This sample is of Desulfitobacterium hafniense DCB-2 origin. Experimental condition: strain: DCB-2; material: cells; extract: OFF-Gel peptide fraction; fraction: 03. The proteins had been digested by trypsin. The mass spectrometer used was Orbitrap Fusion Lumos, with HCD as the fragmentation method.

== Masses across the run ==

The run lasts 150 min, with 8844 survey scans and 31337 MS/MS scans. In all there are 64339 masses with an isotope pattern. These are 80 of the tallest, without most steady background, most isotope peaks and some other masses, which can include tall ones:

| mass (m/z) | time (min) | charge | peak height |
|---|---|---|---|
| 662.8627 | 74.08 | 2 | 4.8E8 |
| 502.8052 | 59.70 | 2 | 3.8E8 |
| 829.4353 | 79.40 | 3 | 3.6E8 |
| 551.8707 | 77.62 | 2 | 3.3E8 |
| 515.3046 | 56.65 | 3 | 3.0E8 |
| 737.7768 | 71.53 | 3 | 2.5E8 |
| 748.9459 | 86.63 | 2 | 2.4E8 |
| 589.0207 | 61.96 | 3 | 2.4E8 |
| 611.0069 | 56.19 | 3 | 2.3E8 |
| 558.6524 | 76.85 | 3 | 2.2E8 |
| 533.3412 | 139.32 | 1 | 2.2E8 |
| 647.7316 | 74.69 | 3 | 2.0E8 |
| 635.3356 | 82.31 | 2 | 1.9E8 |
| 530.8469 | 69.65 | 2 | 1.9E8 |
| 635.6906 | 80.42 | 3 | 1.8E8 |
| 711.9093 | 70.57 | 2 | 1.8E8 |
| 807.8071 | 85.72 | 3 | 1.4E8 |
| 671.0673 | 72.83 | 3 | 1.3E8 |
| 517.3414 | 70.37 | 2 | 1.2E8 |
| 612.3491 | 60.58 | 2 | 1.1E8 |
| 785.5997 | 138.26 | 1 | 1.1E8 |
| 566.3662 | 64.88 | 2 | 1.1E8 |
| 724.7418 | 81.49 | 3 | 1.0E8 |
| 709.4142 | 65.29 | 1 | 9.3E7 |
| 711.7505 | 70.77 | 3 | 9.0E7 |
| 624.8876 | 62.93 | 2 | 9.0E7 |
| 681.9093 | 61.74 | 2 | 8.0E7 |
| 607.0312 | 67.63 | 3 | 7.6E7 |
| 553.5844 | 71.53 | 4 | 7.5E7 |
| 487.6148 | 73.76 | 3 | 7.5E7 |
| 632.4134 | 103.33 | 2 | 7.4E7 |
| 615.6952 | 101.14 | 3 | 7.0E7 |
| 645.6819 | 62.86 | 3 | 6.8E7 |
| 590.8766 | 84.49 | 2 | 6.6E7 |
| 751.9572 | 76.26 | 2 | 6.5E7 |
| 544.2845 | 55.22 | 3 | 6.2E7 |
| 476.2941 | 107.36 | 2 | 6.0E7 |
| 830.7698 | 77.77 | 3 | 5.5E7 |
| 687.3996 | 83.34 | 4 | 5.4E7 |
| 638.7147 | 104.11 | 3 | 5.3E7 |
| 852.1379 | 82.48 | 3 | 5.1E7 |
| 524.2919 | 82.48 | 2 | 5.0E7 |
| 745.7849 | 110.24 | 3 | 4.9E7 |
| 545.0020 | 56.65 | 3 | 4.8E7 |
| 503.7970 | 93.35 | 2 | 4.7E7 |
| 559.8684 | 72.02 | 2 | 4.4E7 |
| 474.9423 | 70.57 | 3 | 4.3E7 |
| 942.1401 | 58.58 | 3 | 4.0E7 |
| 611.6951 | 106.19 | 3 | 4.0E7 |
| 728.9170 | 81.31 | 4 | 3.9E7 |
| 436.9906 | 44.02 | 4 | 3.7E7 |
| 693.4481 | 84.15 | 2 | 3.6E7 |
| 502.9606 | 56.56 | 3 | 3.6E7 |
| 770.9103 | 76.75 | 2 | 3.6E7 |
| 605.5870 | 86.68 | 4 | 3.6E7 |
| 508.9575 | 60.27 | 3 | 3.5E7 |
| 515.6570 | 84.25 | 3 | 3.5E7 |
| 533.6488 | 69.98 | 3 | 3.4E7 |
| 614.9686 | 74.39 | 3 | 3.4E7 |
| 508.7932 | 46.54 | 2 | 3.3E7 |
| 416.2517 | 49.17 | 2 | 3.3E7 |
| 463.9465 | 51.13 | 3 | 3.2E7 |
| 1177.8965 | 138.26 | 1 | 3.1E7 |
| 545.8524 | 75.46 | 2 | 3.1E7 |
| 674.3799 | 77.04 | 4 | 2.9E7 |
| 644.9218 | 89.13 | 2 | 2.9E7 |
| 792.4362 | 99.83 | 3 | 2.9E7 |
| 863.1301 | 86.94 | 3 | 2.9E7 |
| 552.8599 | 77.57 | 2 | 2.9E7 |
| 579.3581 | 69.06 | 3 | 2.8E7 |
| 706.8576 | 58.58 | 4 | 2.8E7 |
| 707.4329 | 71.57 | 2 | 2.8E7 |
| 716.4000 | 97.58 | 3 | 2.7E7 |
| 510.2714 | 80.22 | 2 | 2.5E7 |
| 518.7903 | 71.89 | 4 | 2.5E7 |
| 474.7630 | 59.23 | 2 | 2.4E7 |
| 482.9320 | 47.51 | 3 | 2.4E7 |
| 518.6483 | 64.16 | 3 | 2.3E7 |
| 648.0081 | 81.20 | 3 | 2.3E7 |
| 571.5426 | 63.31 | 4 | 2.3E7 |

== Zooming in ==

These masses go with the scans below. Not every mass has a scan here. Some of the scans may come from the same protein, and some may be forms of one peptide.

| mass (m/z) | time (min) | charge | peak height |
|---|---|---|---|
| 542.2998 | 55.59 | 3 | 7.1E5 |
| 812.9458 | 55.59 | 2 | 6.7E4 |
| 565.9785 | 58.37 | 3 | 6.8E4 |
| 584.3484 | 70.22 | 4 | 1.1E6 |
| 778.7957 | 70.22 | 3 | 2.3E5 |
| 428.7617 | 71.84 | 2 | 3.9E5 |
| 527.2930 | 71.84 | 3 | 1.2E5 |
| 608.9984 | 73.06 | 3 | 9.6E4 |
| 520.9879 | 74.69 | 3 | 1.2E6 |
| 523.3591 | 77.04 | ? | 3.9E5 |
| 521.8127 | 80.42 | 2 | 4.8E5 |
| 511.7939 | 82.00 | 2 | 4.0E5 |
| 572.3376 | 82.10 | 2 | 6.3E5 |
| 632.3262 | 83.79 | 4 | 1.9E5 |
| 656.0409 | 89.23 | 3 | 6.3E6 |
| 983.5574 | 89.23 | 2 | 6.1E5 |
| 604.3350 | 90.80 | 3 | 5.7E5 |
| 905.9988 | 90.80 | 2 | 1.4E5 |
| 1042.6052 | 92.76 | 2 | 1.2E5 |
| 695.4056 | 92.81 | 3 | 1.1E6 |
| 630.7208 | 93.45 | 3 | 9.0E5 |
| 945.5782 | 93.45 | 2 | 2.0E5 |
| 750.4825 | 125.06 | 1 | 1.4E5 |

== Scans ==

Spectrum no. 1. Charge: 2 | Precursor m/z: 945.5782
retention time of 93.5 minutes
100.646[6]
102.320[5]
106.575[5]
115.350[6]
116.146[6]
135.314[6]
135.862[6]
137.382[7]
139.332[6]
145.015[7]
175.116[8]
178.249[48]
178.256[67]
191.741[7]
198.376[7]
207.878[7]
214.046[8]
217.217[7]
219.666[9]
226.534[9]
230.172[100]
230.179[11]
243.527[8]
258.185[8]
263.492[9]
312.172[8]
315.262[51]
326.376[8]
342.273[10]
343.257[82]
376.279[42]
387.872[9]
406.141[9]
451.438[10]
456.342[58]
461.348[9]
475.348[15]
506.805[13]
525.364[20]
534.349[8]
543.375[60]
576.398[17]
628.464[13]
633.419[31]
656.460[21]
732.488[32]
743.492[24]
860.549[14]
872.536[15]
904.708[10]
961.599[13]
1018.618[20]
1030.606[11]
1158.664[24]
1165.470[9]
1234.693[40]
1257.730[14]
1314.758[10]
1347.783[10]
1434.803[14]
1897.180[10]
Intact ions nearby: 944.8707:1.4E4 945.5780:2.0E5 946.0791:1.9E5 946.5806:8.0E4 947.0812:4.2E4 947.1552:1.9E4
Suggested sequence: (tmt)-IISISEGTQVGTVK(tmt)
Match confidence: almost certain
Could also be: nothing close
From: PRC-barrel domain-containing protein (Dhaf_3061, B8G023)
Annotated peaks:
376.279	y1 +K(tmt)
475.348	y2 +V
576.398	y3 +T
633.419	y4 +G
732.488	y5 +V
860.549	y6 +Q
961.599	y7 +T
1018.618	y8 +G
1234.693	y10 +SE
1347.783	y11 +I
1434.803	y12 +S
343.257	b1 +(tmt)-I
456.342	b2 +I
543.375	b3 +S
656.460	b4 +I
743.492	b5 +S
872.536	b6 +E
1030.606	b8 +GT
1158.664	b9 +Q
1257.730	b10 +V
1314.758	b11 +G
525.364	b3-H2O
315.262	a1
628.464	a4
230.172	intact tag

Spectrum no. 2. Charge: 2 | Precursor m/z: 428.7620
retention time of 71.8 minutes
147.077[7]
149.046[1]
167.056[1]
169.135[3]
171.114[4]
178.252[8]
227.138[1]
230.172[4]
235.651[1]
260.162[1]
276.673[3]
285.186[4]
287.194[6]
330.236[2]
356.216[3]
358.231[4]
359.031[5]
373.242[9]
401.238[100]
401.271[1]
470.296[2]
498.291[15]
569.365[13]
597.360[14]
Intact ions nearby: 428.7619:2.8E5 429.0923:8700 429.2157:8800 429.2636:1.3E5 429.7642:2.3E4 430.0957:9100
Suggested sequence: (tmt)-GNPVIGA
Match confidence: highly likely
Could also be: nothing close
From: Putative cell wall binding repeat 2-containing protein (Dhaf_4483, B8FWI6)
Annotated peaks:
147.077	y2 +GA
260.162	y3 +I
287.194	b1 +(tmt)-G
401.238	b2 +N
498.291	b3 +P
597.360	b4 +V
373.242	a2
470.296	a3
569.365	a4
171.114	internal IG
230.172	intact tag

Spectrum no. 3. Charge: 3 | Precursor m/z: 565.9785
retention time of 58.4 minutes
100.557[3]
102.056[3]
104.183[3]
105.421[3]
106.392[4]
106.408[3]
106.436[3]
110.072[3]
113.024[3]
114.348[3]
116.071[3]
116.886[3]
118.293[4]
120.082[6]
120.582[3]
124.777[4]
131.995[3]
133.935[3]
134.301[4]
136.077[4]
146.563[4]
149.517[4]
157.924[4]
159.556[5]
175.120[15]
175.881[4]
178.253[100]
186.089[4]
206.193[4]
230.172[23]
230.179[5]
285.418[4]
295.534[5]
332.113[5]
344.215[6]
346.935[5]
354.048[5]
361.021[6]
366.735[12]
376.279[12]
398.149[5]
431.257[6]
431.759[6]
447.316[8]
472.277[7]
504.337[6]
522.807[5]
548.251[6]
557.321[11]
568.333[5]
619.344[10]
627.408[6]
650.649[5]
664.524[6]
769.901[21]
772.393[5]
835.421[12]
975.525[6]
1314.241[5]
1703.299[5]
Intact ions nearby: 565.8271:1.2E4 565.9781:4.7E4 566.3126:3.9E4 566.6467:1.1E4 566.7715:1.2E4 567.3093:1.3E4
Suggested sequence: (tmt)-NAGFTDEERAK(tmt)
Match confidence: highly likely
Could also be: nothing close
From: Exodeoxyribonuclease III Xth (Dhaf_4586, B8FWT9)
Annotated peaks:
376.279	y1 +K(tmt)
447.316	y2 +A
366.735	y4++ +ER
431.257	y5++ +E
344.215	b1 +(tmt)-N
472.277	b3 +AG
619.344	b4 +F
835.421	b6 +TD
102.056	E immonium
120.082	F immonium
230.172	intact tag
431.759	y5++ isotope

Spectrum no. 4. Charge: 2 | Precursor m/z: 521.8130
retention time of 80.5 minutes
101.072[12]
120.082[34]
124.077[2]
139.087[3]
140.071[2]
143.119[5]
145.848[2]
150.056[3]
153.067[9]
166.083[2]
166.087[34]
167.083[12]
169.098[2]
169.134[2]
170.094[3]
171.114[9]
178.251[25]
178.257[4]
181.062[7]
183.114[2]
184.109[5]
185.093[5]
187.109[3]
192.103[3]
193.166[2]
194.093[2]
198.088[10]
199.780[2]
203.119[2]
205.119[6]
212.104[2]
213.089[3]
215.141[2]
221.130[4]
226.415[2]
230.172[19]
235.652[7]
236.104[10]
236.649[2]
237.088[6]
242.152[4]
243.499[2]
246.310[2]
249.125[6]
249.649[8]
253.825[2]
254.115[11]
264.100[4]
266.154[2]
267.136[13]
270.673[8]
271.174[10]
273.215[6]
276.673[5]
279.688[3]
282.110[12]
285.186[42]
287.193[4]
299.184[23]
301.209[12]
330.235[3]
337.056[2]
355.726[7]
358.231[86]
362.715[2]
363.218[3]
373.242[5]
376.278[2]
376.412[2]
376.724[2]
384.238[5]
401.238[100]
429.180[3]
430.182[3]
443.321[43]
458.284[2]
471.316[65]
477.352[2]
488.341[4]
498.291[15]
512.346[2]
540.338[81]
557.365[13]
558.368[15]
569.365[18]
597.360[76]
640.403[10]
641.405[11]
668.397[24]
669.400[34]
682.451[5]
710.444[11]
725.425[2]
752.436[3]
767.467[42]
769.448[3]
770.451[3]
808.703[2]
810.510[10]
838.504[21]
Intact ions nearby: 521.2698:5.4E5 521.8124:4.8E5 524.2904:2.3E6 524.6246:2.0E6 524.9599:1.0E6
Against scan 2, this peptide measures about 186.10 Da heavier. The peaks in common include that scan's b1, b2, b3 and b4.
Suggested sequence: (tmt)-GNPVIGAVS
Match confidence: almost certain
Could also be: nothing close
From: Putative cell wall binding repeat 2-containing protein (Dhaf_4483, B8FWI6)
Annotated peaks:
205.119	y2 +VS
287.193	b1 +(tmt)-G
401.238	b2 +N
498.291	b3 +P
597.360	b4 +V
710.444	b5 +I
767.467	b6 +G
838.504	b7 +A
187.109	y2-H2O
373.242	a2
569.365	a4
682.451	a5
810.510	a7
242.152	internal IGA
230.172	intact tag

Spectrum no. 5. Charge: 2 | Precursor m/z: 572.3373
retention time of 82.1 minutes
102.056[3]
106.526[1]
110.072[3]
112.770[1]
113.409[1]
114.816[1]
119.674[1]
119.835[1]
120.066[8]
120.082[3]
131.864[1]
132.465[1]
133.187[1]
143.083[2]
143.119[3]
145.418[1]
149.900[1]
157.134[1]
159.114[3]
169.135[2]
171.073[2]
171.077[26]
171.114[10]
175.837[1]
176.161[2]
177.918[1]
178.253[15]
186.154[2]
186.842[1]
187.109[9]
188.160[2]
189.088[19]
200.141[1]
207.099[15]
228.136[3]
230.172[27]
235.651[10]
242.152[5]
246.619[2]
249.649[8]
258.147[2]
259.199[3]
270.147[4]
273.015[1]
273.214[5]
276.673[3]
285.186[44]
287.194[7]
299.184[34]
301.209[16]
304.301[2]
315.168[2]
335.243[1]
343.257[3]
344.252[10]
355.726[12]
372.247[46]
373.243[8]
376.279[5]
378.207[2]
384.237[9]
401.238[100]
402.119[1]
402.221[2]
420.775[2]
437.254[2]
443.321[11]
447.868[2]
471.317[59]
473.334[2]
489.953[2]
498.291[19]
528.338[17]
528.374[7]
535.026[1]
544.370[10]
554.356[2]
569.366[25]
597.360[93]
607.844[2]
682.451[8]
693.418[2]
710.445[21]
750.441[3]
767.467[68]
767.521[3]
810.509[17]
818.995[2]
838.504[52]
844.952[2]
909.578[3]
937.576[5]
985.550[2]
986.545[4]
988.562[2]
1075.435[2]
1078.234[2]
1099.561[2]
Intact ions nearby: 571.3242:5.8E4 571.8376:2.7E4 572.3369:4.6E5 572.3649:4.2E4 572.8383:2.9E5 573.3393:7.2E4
Relative to scan 4, the neutral mass is about 101.05 Da heavier. Shared peaks include scan 4's b1, b2, b3, b4, b5, b6 and b7.
Suggested sequence: (tmt)-GNPVIGAVST
Match confidence: almost certain
Could also be: nothing close
From: Putative cell wall binding repeat 2-containing protein (Dhaf_4483, B8FWI6)
Annotated peaks:
120.066	y1 +T
207.099	y2 +S
287.194	b1 +(tmt)-G
401.238	b2 +N
498.291	b3 +P
597.360	b4 +V
710.445	b5 +I
767.467	b6 +G
838.504	b7 +A
937.576	b8 +V
102.056	y1-H2O
189.088	y2-H2O
693.418	b5-NH3
750.441	b6-NH3
259.199	a1
373.243	a2
569.366	a4
682.451	a5
810.509	a7
909.578	a8
143.119	internal IG-CO
159.114	internal VS-CO
171.114	internal IG
187.109	internal VS
228.136	internal GAV
242.152	internal IGA
258.147	internal AVS
315.168	internal GAVS
230.172	intact tag

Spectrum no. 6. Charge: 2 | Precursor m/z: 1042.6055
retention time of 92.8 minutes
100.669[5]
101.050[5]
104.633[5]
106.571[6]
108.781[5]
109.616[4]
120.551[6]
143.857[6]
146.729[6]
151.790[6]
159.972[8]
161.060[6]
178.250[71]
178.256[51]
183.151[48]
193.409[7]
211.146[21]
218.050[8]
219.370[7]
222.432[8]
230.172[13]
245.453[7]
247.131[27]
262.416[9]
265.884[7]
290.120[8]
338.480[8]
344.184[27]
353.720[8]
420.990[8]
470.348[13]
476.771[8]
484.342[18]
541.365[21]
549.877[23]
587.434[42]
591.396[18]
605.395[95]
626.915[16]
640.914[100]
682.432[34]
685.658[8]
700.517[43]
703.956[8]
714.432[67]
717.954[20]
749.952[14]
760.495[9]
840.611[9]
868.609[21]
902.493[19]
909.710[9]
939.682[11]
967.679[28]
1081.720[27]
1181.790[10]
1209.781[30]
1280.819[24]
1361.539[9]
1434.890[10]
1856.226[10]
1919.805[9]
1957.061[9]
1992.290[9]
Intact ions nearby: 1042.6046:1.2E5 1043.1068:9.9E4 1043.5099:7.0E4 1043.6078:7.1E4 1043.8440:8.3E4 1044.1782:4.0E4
Suggested sequence: (tmt)-K(tmt)LPAVNQAM(ox)AIEPLD
Match confidence: almost certain
Could also be: nothing close
From: L-serine deaminase (Dhaf_3836, B8FS64)
Annotated peaks:
247.131	y2 +LD
344.184	y3 +P
587.434	b1 +(tmt)-K(tmt)
700.517	b2 +L
868.609	b4 +PA
967.679	b5 +V
1081.720	b6 +N
1209.781	b7 +Q
605.395	b7++
1280.819	b8 +A
640.914	b8++
714.432	b9++ +M(ox)
749.952	b10++ +A
1434.890	b10-CH4SO
840.611	a4
939.682	a5
1181.790	a7
183.151	internal LP-CO
211.146	internal LP
290.120	internal AM(ox)A
230.172	intact tag

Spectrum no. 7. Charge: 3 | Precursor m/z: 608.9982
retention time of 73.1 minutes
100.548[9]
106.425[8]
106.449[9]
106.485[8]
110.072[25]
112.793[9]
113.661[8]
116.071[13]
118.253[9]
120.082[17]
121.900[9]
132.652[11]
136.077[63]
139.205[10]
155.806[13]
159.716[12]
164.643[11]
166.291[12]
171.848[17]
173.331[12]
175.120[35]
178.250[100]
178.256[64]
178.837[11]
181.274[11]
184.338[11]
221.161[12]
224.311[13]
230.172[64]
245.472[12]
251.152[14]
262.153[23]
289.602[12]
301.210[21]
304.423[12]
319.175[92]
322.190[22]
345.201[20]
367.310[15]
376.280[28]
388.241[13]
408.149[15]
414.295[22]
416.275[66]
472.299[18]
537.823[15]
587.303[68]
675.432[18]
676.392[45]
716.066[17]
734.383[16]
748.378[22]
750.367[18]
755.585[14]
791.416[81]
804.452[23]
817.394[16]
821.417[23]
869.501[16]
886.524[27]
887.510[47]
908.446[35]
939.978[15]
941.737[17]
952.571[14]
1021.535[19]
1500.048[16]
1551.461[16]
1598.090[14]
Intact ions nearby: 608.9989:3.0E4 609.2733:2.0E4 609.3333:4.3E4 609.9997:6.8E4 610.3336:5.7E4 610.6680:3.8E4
Suggested sequence: (tmt)-SVPYQLSSGQSSVTR
Match confidence: almost certain
Could also be: nothing close
From: Putative cell wall binding repeat 2-containing protein (Dhaf_4483, B8FWI6)
Annotated peaks:
175.120	y1 +R
734.383	y7
821.417	y8 +S
908.446	y9 +S
1021.535	y10 +L
416.275	b2 +(tmt)-SV
676.392	b4 +PY
804.452	b5 +Q
136.077	Y immonium
230.172	intact tag

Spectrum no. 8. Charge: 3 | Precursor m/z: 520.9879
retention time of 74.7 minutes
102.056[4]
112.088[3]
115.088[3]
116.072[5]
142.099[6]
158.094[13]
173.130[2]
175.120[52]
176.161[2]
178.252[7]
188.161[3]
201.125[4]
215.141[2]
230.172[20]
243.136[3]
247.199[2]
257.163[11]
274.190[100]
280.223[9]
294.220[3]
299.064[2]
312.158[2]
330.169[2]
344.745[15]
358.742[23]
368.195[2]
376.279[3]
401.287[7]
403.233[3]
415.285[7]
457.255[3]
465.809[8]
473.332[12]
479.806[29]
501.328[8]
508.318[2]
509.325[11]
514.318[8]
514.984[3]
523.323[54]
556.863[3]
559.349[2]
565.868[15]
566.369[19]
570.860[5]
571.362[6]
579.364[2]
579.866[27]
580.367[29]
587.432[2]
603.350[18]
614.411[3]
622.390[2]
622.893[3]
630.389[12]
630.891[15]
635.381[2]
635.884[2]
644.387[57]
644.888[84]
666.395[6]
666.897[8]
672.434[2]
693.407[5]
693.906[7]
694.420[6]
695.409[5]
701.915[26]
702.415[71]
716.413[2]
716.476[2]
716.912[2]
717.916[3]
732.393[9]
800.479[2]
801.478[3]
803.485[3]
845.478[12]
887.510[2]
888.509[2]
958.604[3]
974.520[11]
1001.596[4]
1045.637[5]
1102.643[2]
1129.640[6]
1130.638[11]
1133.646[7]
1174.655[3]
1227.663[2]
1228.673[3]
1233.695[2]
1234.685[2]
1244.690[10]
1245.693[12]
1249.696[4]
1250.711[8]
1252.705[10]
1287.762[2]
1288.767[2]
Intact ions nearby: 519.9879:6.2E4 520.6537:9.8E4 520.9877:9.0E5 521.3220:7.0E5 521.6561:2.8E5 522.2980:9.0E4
Suggested sequence: (tmt)-K(tmt)ELESLEVR
Match confidence: almost certain
Could also be: nothing close
From: Peptide chain release factor 2 (prfB, B8FYY9)
Annotated peaks:
175.120	y1 +R
274.190	y2 +V
403.233	y3 +E
603.350	y5 +SL
732.393	y6 +E
845.478	y7 +L
974.520	y8 +E
587.432	b1 +(tmt)-K(tmt)
294.220	b1++
716.476	b2 +E
358.742	b2++
415.285	b3++ +L
958.604	b4 +E
479.806	b4++
1045.637	b5 +S
523.323	b5++
579.866	b6++ +L
1287.762	b7 +E
644.387	b7++
158.094	y1-NH3
257.163	y2-NH3
514.318	b5-H2O++
570.860	b6-H2O++
635.381	b7-H2O++
514.984	precursor-H2O+++
173.130	internal SL-CO
201.125	internal SL
215.141	internal EL-CO
243.136	internal EL
312.158	internal LES-H2O
330.169	internal LES
102.056	E immonium
112.088	R-NH3 immonium
230.172	intact tag
571.362	b6-H2O++ isotope
580.367	b6++ isotope
635.884	b7-H2O++ isotope
644.888	b7++ isotope
1288.767	b7 isotope

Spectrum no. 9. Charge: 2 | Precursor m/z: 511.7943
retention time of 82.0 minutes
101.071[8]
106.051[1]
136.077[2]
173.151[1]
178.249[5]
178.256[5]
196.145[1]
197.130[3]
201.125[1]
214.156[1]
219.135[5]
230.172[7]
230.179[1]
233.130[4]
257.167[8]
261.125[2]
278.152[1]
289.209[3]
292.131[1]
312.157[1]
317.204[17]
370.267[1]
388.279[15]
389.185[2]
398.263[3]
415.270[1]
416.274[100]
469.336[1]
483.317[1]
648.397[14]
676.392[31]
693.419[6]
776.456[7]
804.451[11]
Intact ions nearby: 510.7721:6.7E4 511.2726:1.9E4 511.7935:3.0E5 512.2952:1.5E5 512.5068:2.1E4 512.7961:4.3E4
Against scan 7, the neutral mass is about 802.40 Da lighter. Recurring here: scan 7's b2, b4 and b5. Moved by the same mass: that scan's y9 to 106.051 (y1 here), y10 to 219.135 (y2 here).
Suggested sequence: (tmt)-SVPYQLS
Match confidence: highly likely
Could also be: nothing close
From: Putative cell wall binding repeat 2-containing protein (Dhaf_4483, B8FWI6)
Annotated peaks:
106.051	y1 +S
219.135	y2 +L
317.204	b1 +(tmt)-S
416.274	b2 +V
676.392	b4 +PY
804.451	b5 +Q
201.125	y2-H2O
398.263	b2-H2O
289.209	a1
388.279	a2
648.397	a4
776.456	a5
197.130	internal VP
233.130	internal PY-CO
261.125	internal PY
292.131	internal YQ
389.185	internal PYQ
101.071	Q immonium
136.077	Y immonium
230.172	intact tag

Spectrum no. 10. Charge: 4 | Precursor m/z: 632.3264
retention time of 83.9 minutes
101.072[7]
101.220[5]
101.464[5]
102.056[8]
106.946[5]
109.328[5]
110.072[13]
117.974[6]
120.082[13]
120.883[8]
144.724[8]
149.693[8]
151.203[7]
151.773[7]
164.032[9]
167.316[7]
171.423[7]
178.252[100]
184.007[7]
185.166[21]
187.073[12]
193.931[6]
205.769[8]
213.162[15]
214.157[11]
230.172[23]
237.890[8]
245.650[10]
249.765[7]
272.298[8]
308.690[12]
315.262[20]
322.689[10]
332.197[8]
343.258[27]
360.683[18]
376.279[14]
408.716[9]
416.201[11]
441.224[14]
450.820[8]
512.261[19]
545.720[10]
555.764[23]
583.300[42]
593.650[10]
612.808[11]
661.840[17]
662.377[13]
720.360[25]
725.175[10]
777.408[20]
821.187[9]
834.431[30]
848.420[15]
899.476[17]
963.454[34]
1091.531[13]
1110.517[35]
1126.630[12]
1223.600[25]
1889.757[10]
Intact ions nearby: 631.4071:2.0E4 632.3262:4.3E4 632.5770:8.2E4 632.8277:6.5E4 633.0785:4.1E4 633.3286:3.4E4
Suggested sequence: (tmt)-IM(ox)ATDGEQLVIFDQHAAHER
Match confidence: almost certain
Could also be: nothing close
From: DNA mismatch repair protein MutL (mutL, B8FWE6)
Annotated peaks:
441.224	y3 +HER
512.261	y4 +A
171.423	y4+++
583.300	y5 +A
720.360	y6 +H
360.683	y6++
848.420	y7 +Q
1110.517	y9 +FD
555.764	y9++
1223.600	y10 +I
661.840	y11++ +V
343.258	b1 +(tmt)-I
662.377	b4 +M(ox)AT
777.408	b5 +D
834.431	b6 +G
1091.531	b8 +EQ
416.201	y7-NH3++
899.476	b7-CH4SO
315.262	a1
185.166	internal LV-CO
187.073	internal GE
213.162	internal LV
101.072	Q immonium
102.056	E immonium
110.072	H immonium
120.082	F immonium
230.172	intact tag

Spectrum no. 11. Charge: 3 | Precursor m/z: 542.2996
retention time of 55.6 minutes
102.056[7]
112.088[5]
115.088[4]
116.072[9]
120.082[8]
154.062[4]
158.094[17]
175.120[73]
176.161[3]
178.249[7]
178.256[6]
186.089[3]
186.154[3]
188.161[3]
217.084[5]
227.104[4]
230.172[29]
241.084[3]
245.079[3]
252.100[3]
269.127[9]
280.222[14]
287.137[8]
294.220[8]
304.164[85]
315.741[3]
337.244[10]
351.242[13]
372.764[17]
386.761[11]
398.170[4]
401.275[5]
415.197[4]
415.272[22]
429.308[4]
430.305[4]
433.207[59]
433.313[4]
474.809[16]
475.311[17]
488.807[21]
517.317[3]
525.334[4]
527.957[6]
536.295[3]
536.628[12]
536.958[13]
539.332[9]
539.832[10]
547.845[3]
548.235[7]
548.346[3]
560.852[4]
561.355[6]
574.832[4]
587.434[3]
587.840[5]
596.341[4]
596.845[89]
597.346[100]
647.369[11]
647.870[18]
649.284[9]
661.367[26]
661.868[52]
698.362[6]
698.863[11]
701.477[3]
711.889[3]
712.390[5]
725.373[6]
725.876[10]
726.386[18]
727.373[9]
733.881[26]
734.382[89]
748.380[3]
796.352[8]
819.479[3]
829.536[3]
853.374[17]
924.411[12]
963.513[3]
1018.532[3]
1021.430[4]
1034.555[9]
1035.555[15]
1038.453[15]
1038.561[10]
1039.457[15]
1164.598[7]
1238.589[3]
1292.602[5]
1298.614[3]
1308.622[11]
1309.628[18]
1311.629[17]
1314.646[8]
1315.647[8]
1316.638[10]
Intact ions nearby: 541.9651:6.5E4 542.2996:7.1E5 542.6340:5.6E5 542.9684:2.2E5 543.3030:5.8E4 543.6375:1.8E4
Suggested sequence: (tmt)-K(tmt)NAGFTDEER
Match confidence: almost certain
Could also be: nothing close
From: Exodeoxyribonuclease III Xth (Dhaf_4586, B8FWT9)
Annotated peaks:
175.120	y1 +R
304.164	y2 +E
433.207	y3 +E
548.235	y4 +D
649.284	y5 +T
796.352	y6 +F
853.374	y7 +G
924.411	y8 +A
1038.453	y9 +N
587.434	b1 +(tmt)-K(tmt)
294.220	b1++
701.477	b2 +N
351.242	b2++
386.761	b3++ +A
829.536	b4 +G
415.272	b4++
488.807	b5++ +F
539.332	b6++ +T
596.845	b7++ +D
661.367	b8++ +E
158.094	y1-NH3
287.137	y2-NH3
415.197	y3-H2O
1021.430	y9-NH3
587.840	b7-H2O++
536.295	precursor-H2O+++
536.628	precursor-NH3+++
186.089	internal NA
217.084	internal TD
245.079	internal DE
102.056	E immonium
112.088	R-NH3 immonium
120.082	F immonium
230.172	intact tag
536.958	precursor-NH3+++ isotope
539.832	b6++ isotope
597.346	b7++ isotope
1039.457	y9 isotope

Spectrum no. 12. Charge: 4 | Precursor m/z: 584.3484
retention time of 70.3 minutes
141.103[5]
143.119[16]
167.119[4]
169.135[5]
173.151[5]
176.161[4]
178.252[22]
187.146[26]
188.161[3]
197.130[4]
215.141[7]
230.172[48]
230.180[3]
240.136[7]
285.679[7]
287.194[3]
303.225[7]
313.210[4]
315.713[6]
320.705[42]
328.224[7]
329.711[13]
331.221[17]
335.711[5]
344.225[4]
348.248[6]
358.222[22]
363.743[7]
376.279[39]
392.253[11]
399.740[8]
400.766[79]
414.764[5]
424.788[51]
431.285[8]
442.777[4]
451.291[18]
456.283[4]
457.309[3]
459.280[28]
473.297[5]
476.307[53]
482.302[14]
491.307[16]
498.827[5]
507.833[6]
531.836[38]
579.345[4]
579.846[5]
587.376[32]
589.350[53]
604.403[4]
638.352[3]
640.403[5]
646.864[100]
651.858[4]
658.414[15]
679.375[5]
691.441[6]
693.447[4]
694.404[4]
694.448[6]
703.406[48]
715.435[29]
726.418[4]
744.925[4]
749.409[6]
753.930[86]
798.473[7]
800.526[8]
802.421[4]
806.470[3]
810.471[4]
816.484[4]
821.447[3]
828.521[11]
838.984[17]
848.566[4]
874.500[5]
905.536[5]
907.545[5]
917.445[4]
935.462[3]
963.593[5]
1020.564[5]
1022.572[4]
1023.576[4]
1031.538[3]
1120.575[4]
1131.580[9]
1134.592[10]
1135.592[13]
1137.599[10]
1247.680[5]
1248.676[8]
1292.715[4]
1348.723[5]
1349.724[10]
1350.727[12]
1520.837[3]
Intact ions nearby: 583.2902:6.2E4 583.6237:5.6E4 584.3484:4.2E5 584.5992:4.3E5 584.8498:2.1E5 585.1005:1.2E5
Suggested sequence: TQK(tmt)AGITIDDVDK(tmt)DK(tmt)
Match confidence: almost certain
Could also be: nothing close
From: Putative cell wall binding repeat 2-containing protein (Dhaf_4483, B8FWI6)
Annotated peaks:
376.279	y1 +K(tmt)
491.307	y2 +D
848.566	y3 +K(tmt)
424.788	y3++
963.593	y4 +D
482.302	y4++
531.836	y5++ +V
589.350	y6++ +D
1292.715	y7 +D
646.864	y7++
703.406	y8++ +I
753.930	y9++ +T
810.471	y10++ +I
838.984	y11++ +G
874.500	y12++ +A
587.376	b3 +TQK(tmt)
658.414	b4 +A
329.711	b4++
715.435	b5 +G
358.222	b5++
828.521	b6 +I
414.764	b6++
579.345	b9++ +TID
473.297	y2-H2O
638.352	y7-NH3++
694.404	y8-H2O++
744.925	y9-H2O++
285.679	b3-NH3++
640.403	b4-H2O
320.705	b4-H2O++
456.283	b7-H2O++
800.526	a6
579.846	precursor-H2O++++
187.146	internal IT-CO
197.130	internal IT-H2O
215.141	internal IT
328.224	internal ITI
230.172	intact tag

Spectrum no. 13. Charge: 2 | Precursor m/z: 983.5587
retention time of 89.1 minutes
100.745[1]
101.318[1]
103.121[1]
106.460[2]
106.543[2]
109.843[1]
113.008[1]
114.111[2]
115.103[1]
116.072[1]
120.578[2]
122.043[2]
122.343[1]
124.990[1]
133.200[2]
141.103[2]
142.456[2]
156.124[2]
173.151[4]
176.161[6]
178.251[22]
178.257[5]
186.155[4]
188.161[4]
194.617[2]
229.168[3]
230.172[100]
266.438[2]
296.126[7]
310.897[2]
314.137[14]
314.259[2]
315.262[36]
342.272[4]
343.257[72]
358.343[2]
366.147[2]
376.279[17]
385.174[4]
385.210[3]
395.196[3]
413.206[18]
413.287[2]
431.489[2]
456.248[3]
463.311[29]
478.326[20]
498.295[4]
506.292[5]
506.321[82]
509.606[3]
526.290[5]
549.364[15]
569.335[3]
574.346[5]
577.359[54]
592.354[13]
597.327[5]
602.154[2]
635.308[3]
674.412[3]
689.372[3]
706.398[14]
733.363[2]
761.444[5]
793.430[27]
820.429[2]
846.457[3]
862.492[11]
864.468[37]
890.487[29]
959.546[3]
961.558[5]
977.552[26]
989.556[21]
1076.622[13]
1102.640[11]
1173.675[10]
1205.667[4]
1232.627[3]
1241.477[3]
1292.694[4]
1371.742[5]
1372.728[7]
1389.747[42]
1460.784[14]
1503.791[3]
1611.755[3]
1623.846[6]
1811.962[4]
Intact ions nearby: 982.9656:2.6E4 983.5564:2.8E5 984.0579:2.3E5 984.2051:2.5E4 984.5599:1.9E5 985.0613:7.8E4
Suggested sequence: (tmt)-LYAPSEVIASNESK(tmt)
Match confidence: almost certain
Could also be: nothing close
From: Putative cell wall binding repeat 2-containing protein (Dhaf_4483, B8FWI6)
Annotated peaks:
376.279	y1 +K(tmt)
463.311	y2 +S
592.354	y3 +E
706.398	y4 +N
793.430	y5 +S
864.468	y6 +A
977.552	y7 +I
1076.622	y8 +V
1205.667	y9 +E
1292.694	y10 +S
1389.747	y11 +P
1460.784	y12 +A
1623.846	y13 +Y
343.257	b1 +(tmt)-L
506.321	b2 +Y
577.359	b3 +A
674.412	b4 +P
761.444	b5 +S
890.487	b6 +E
989.556	b7 +V
1102.640	b8 +I
1173.675	b9 +A
1503.791	b12 +SNE
574.346	y3-H2O
689.372	y4-NH3
846.457	y6-H2O
959.546	y7-H2O
1371.742	y11-H2O
1372.728	y11-NH3
315.262	a1
478.326	a2
549.364	a3
862.492	a6
961.558	a7
296.126	internal PSE-H2O
314.137	internal PSE
385.174	internal APSE
413.206	internal PSEV
526.290	internal PSEVI
597.327	internal PSEVIA
230.172	intact tag

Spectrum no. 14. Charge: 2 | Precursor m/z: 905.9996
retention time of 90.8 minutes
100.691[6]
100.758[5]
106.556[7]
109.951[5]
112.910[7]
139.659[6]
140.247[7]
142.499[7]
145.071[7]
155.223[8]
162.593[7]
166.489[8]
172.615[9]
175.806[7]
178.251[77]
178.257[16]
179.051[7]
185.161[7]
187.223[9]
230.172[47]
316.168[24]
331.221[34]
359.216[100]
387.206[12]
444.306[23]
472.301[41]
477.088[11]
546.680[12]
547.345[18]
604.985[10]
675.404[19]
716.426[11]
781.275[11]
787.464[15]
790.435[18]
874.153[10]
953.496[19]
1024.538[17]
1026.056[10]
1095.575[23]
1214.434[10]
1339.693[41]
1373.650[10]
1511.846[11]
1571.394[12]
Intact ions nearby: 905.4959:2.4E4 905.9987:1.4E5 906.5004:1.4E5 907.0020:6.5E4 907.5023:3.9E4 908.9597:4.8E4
Suggested sequence: (tmt)-EIPFAAYDQNGK(tmt)
Match confidence: almost certain
Could also be: nothing close
From: Putative cell wall binding repeat 2-containing protein (Dhaf_4483, B8FWI6)
Annotated peaks:
547.345	y3 +NGK(tmt)
675.404	y4 +Q
790.435	y5 +D
953.496	y6 +Y
1024.538	y7 +A
1095.575	y8 +A
1339.693	y10 +PF
359.216	b1 +(tmt)-E
472.301	b2 +I
716.426	b4 +PF
787.464	b5 +A
331.221	a1
444.306	a2
316.168	internal PFA
387.206	internal PFAA
230.172	intact tag

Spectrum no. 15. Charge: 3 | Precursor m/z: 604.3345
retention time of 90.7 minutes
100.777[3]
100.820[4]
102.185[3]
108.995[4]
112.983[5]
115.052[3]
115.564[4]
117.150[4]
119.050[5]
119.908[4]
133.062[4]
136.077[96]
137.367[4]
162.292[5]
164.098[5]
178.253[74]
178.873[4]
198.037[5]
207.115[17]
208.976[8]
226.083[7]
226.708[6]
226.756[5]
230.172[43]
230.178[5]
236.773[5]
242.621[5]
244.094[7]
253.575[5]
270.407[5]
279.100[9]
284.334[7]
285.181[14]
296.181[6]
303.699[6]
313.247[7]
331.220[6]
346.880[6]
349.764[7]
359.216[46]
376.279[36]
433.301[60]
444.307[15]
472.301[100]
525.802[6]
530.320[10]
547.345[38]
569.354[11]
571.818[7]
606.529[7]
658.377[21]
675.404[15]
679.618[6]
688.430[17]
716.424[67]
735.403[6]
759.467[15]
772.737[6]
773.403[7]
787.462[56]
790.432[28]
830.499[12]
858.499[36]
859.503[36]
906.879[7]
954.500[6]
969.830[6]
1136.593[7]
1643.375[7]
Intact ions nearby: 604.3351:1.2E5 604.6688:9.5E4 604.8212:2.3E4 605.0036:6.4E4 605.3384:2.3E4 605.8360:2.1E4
Same neutral mass as scan 14, in a different charge state and at about the same time. Recurring here: scan 14's b1, b2, b4, b5, y3, y4 and y5.
Suggested sequence: (tmt)-EIPFAAYDQNGK(tmt)
Match confidence: almost certain
Could also be: nothing close
From: Putative cell wall binding repeat 2-containing protein (Dhaf_4483, B8FWI6)
Annotated peaks:
376.279	y1 +K(tmt)
433.301	y2 +G
547.345	y3 +N
675.404	y4 +Q
790.432	y5 +D
359.216	b1 +(tmt)-E
472.301	b2 +I
569.354	b3 +P
716.424	b4 +F
787.462	b5 +A
858.499	b6 +A
1136.593	b8 +YD
530.320	y3-NH3
658.377	y4-NH3
773.403	y5-NH3
331.220	a1
444.307	a2
688.430	a4
759.467	a5
830.499	a6
244.094	internal DQ
279.100	internal YD
136.077	Y immonium
230.172	intact tag
859.503	b6 isotope

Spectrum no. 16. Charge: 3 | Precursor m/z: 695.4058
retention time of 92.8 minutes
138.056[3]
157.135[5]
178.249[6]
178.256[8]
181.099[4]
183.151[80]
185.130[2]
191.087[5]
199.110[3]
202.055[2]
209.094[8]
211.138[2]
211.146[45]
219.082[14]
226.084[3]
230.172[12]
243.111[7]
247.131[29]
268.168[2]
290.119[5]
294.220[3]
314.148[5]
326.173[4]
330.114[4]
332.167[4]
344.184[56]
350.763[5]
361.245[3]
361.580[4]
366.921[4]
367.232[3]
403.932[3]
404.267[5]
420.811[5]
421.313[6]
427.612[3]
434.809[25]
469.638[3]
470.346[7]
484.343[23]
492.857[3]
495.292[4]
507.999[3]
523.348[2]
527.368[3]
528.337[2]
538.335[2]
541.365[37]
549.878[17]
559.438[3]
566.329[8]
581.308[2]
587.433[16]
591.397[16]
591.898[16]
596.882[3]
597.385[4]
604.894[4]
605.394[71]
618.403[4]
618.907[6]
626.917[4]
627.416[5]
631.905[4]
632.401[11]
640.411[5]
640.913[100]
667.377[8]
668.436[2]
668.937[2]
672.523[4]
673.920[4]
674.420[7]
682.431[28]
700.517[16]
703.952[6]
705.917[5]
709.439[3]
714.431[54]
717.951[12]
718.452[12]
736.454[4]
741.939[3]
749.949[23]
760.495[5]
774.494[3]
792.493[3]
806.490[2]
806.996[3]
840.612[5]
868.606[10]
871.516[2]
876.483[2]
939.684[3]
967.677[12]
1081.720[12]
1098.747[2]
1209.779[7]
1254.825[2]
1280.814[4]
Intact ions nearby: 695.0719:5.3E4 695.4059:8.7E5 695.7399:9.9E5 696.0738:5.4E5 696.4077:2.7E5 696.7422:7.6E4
Same neutral mass as scan 6, at another charge and at about the same time. Shared peaks include that scan's b7, b7++, b8, b8++, b9++, b10++, y2 and y3.
Suggested sequence: (tmt)-K(tmt)LPAVNQAM(ox)AIEPLD
Match confidence: almost certain
Could also be: nothing close
From: L-serine deaminase (Dhaf_3836, B8FS64)
Annotated peaks:
247.131	y2 +LD
344.184	y3 +P
587.433	b1 +(tmt)-K(tmt)
294.220	b1++
700.517	b2 +L
350.763	b2++
868.606	b4 +PA
434.809	b4++
967.677	b5 +V
484.343	b5++
1081.720	b6 +N
541.365	b6++
1209.779	b7 +Q
605.394	b7++
1280.814	b8 +A
640.913	b8++
714.431	b9++ +M(ox)
749.949	b10++ +A
806.490	b11++ +I
326.173	y3-H2O
596.882	b7-NH3++
631.905	b8-H2O++
632.401	b8-NH3++
705.917	b9-NH3++
559.438	a1
672.523	a2
840.612	a4
939.684	a5
157.135	internal AI-CO
183.151	internal LP-CO
185.130	internal AI
191.087	internal AM(ox)-CO
211.146	internal LP
219.082	internal AM(ox)
243.111	internal NQ
268.168	internal PAV
290.119	internal AM(ox)A
314.148	internal NQA
332.167	internal M(ox)AI
581.308	internal PAVNQA
230.172	intact tag
597.385	b7-NH3++ isotope
806.996	b11++ isotope

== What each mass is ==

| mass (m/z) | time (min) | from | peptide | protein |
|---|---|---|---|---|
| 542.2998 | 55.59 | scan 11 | (tmt)-K(tmt)NAGFTDEER | Exodeoxyribonuclease III Xth (B8FWT9) |
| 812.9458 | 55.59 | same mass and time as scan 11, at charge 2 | (tmt)-K(tmt)NAGFTDEER | Exodeoxyribonuclease III Xth (B8FWT9) |
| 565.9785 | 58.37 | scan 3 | (tmt)-NAGFTDEERAK(tmt) | Exodeoxyribonuclease III Xth (B8FWT9) |
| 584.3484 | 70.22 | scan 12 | TQK(tmt)AGITIDDVDK(tmt)DK(tmt) | Putative cell wall binding repeat 2-containing protein (B8FWI6) |
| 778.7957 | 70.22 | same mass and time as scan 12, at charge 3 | TQK(tmt)AGITIDDVDK(tmt)DK(tmt) | Putative cell wall binding repeat 2-containing protein (B8FWI6) |
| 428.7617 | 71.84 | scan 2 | (tmt)-GNPVIGA | Putative cell wall binding repeat 2-containing protein (B8FWI6) |
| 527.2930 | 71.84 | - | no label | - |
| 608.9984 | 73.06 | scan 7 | (tmt)-SVPYQLSSGQSSVTR | Putative cell wall binding repeat 2-containing protein (B8FWI6) |
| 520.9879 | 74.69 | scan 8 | (tmt)-K(tmt)ELESLEVR | prfB |
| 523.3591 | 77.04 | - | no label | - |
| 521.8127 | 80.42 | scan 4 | (tmt)-GNPVIGAVS | Putative cell wall binding repeat 2-containing protein (B8FWI6) |
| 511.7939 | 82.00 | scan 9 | (tmt)-SVPYQLS | Putative cell wall binding repeat 2-containing protein (B8FWI6) |
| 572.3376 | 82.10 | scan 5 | (tmt)-GNPVIGAVST | Putative cell wall binding repeat 2-containing protein (B8FWI6) |
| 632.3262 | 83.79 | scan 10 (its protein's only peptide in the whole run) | (tmt)-IM(ox)ATDGEQLVIFDQHAAHER | mutL (rests on one peptide) |
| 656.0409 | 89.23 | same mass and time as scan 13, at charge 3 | (tmt)-LYAPSEVIASNESK(tmt) | Putative cell wall binding repeat 2-containing protein (B8FWI6) |
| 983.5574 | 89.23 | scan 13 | (tmt)-LYAPSEVIASNESK(tmt) | Putative cell wall binding repeat 2-containing protein (B8FWI6) |
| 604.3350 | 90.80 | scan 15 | (tmt)-EIPFAAYDQNGK(tmt) | Putative cell wall binding repeat 2-containing protein (B8FWI6) |
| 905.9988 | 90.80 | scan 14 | (tmt)-EIPFAAYDQNGK(tmt) | Putative cell wall binding repeat 2-containing protein (B8FWI6) |
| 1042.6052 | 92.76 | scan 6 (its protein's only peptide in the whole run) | (tmt)-K(tmt)LPAVNQAM(ox)AIEPLD | L-serine deaminase (B8FS64) (rests on one peptide) |
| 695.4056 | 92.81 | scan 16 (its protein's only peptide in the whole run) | (tmt)-K(tmt)LPAVNQAM(ox)AIEPLD | L-serine deaminase (B8FS64) (rests on one peptide) |
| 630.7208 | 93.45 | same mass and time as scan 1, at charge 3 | (tmt)-IISISEGTQVGTVK(tmt) | PRC-barrel domain-containing protein (B8G023) |
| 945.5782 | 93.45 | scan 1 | (tmt)-IISISEGTQVGTVK(tmt) | PRC-barrel domain-containing protein (B8G023) |
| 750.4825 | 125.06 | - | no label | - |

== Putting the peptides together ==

- Scans 2, 4, 5, 7, 9, 12, 13, 14 and 15: 8 peptides of Putative cell wall binding repeat 2-containing protein (Dhaf_4483, B8FWI6). These scans cover residues 631-656, 689-703, 936-945 and 1020-1034 of its 1135 residues.
- Scans 3 and 11: 2 peptides of Exodeoxyribonuclease III Xth (Dhaf_4586, B8FWT9). These scans cover residues 162-173 of its 250 residues.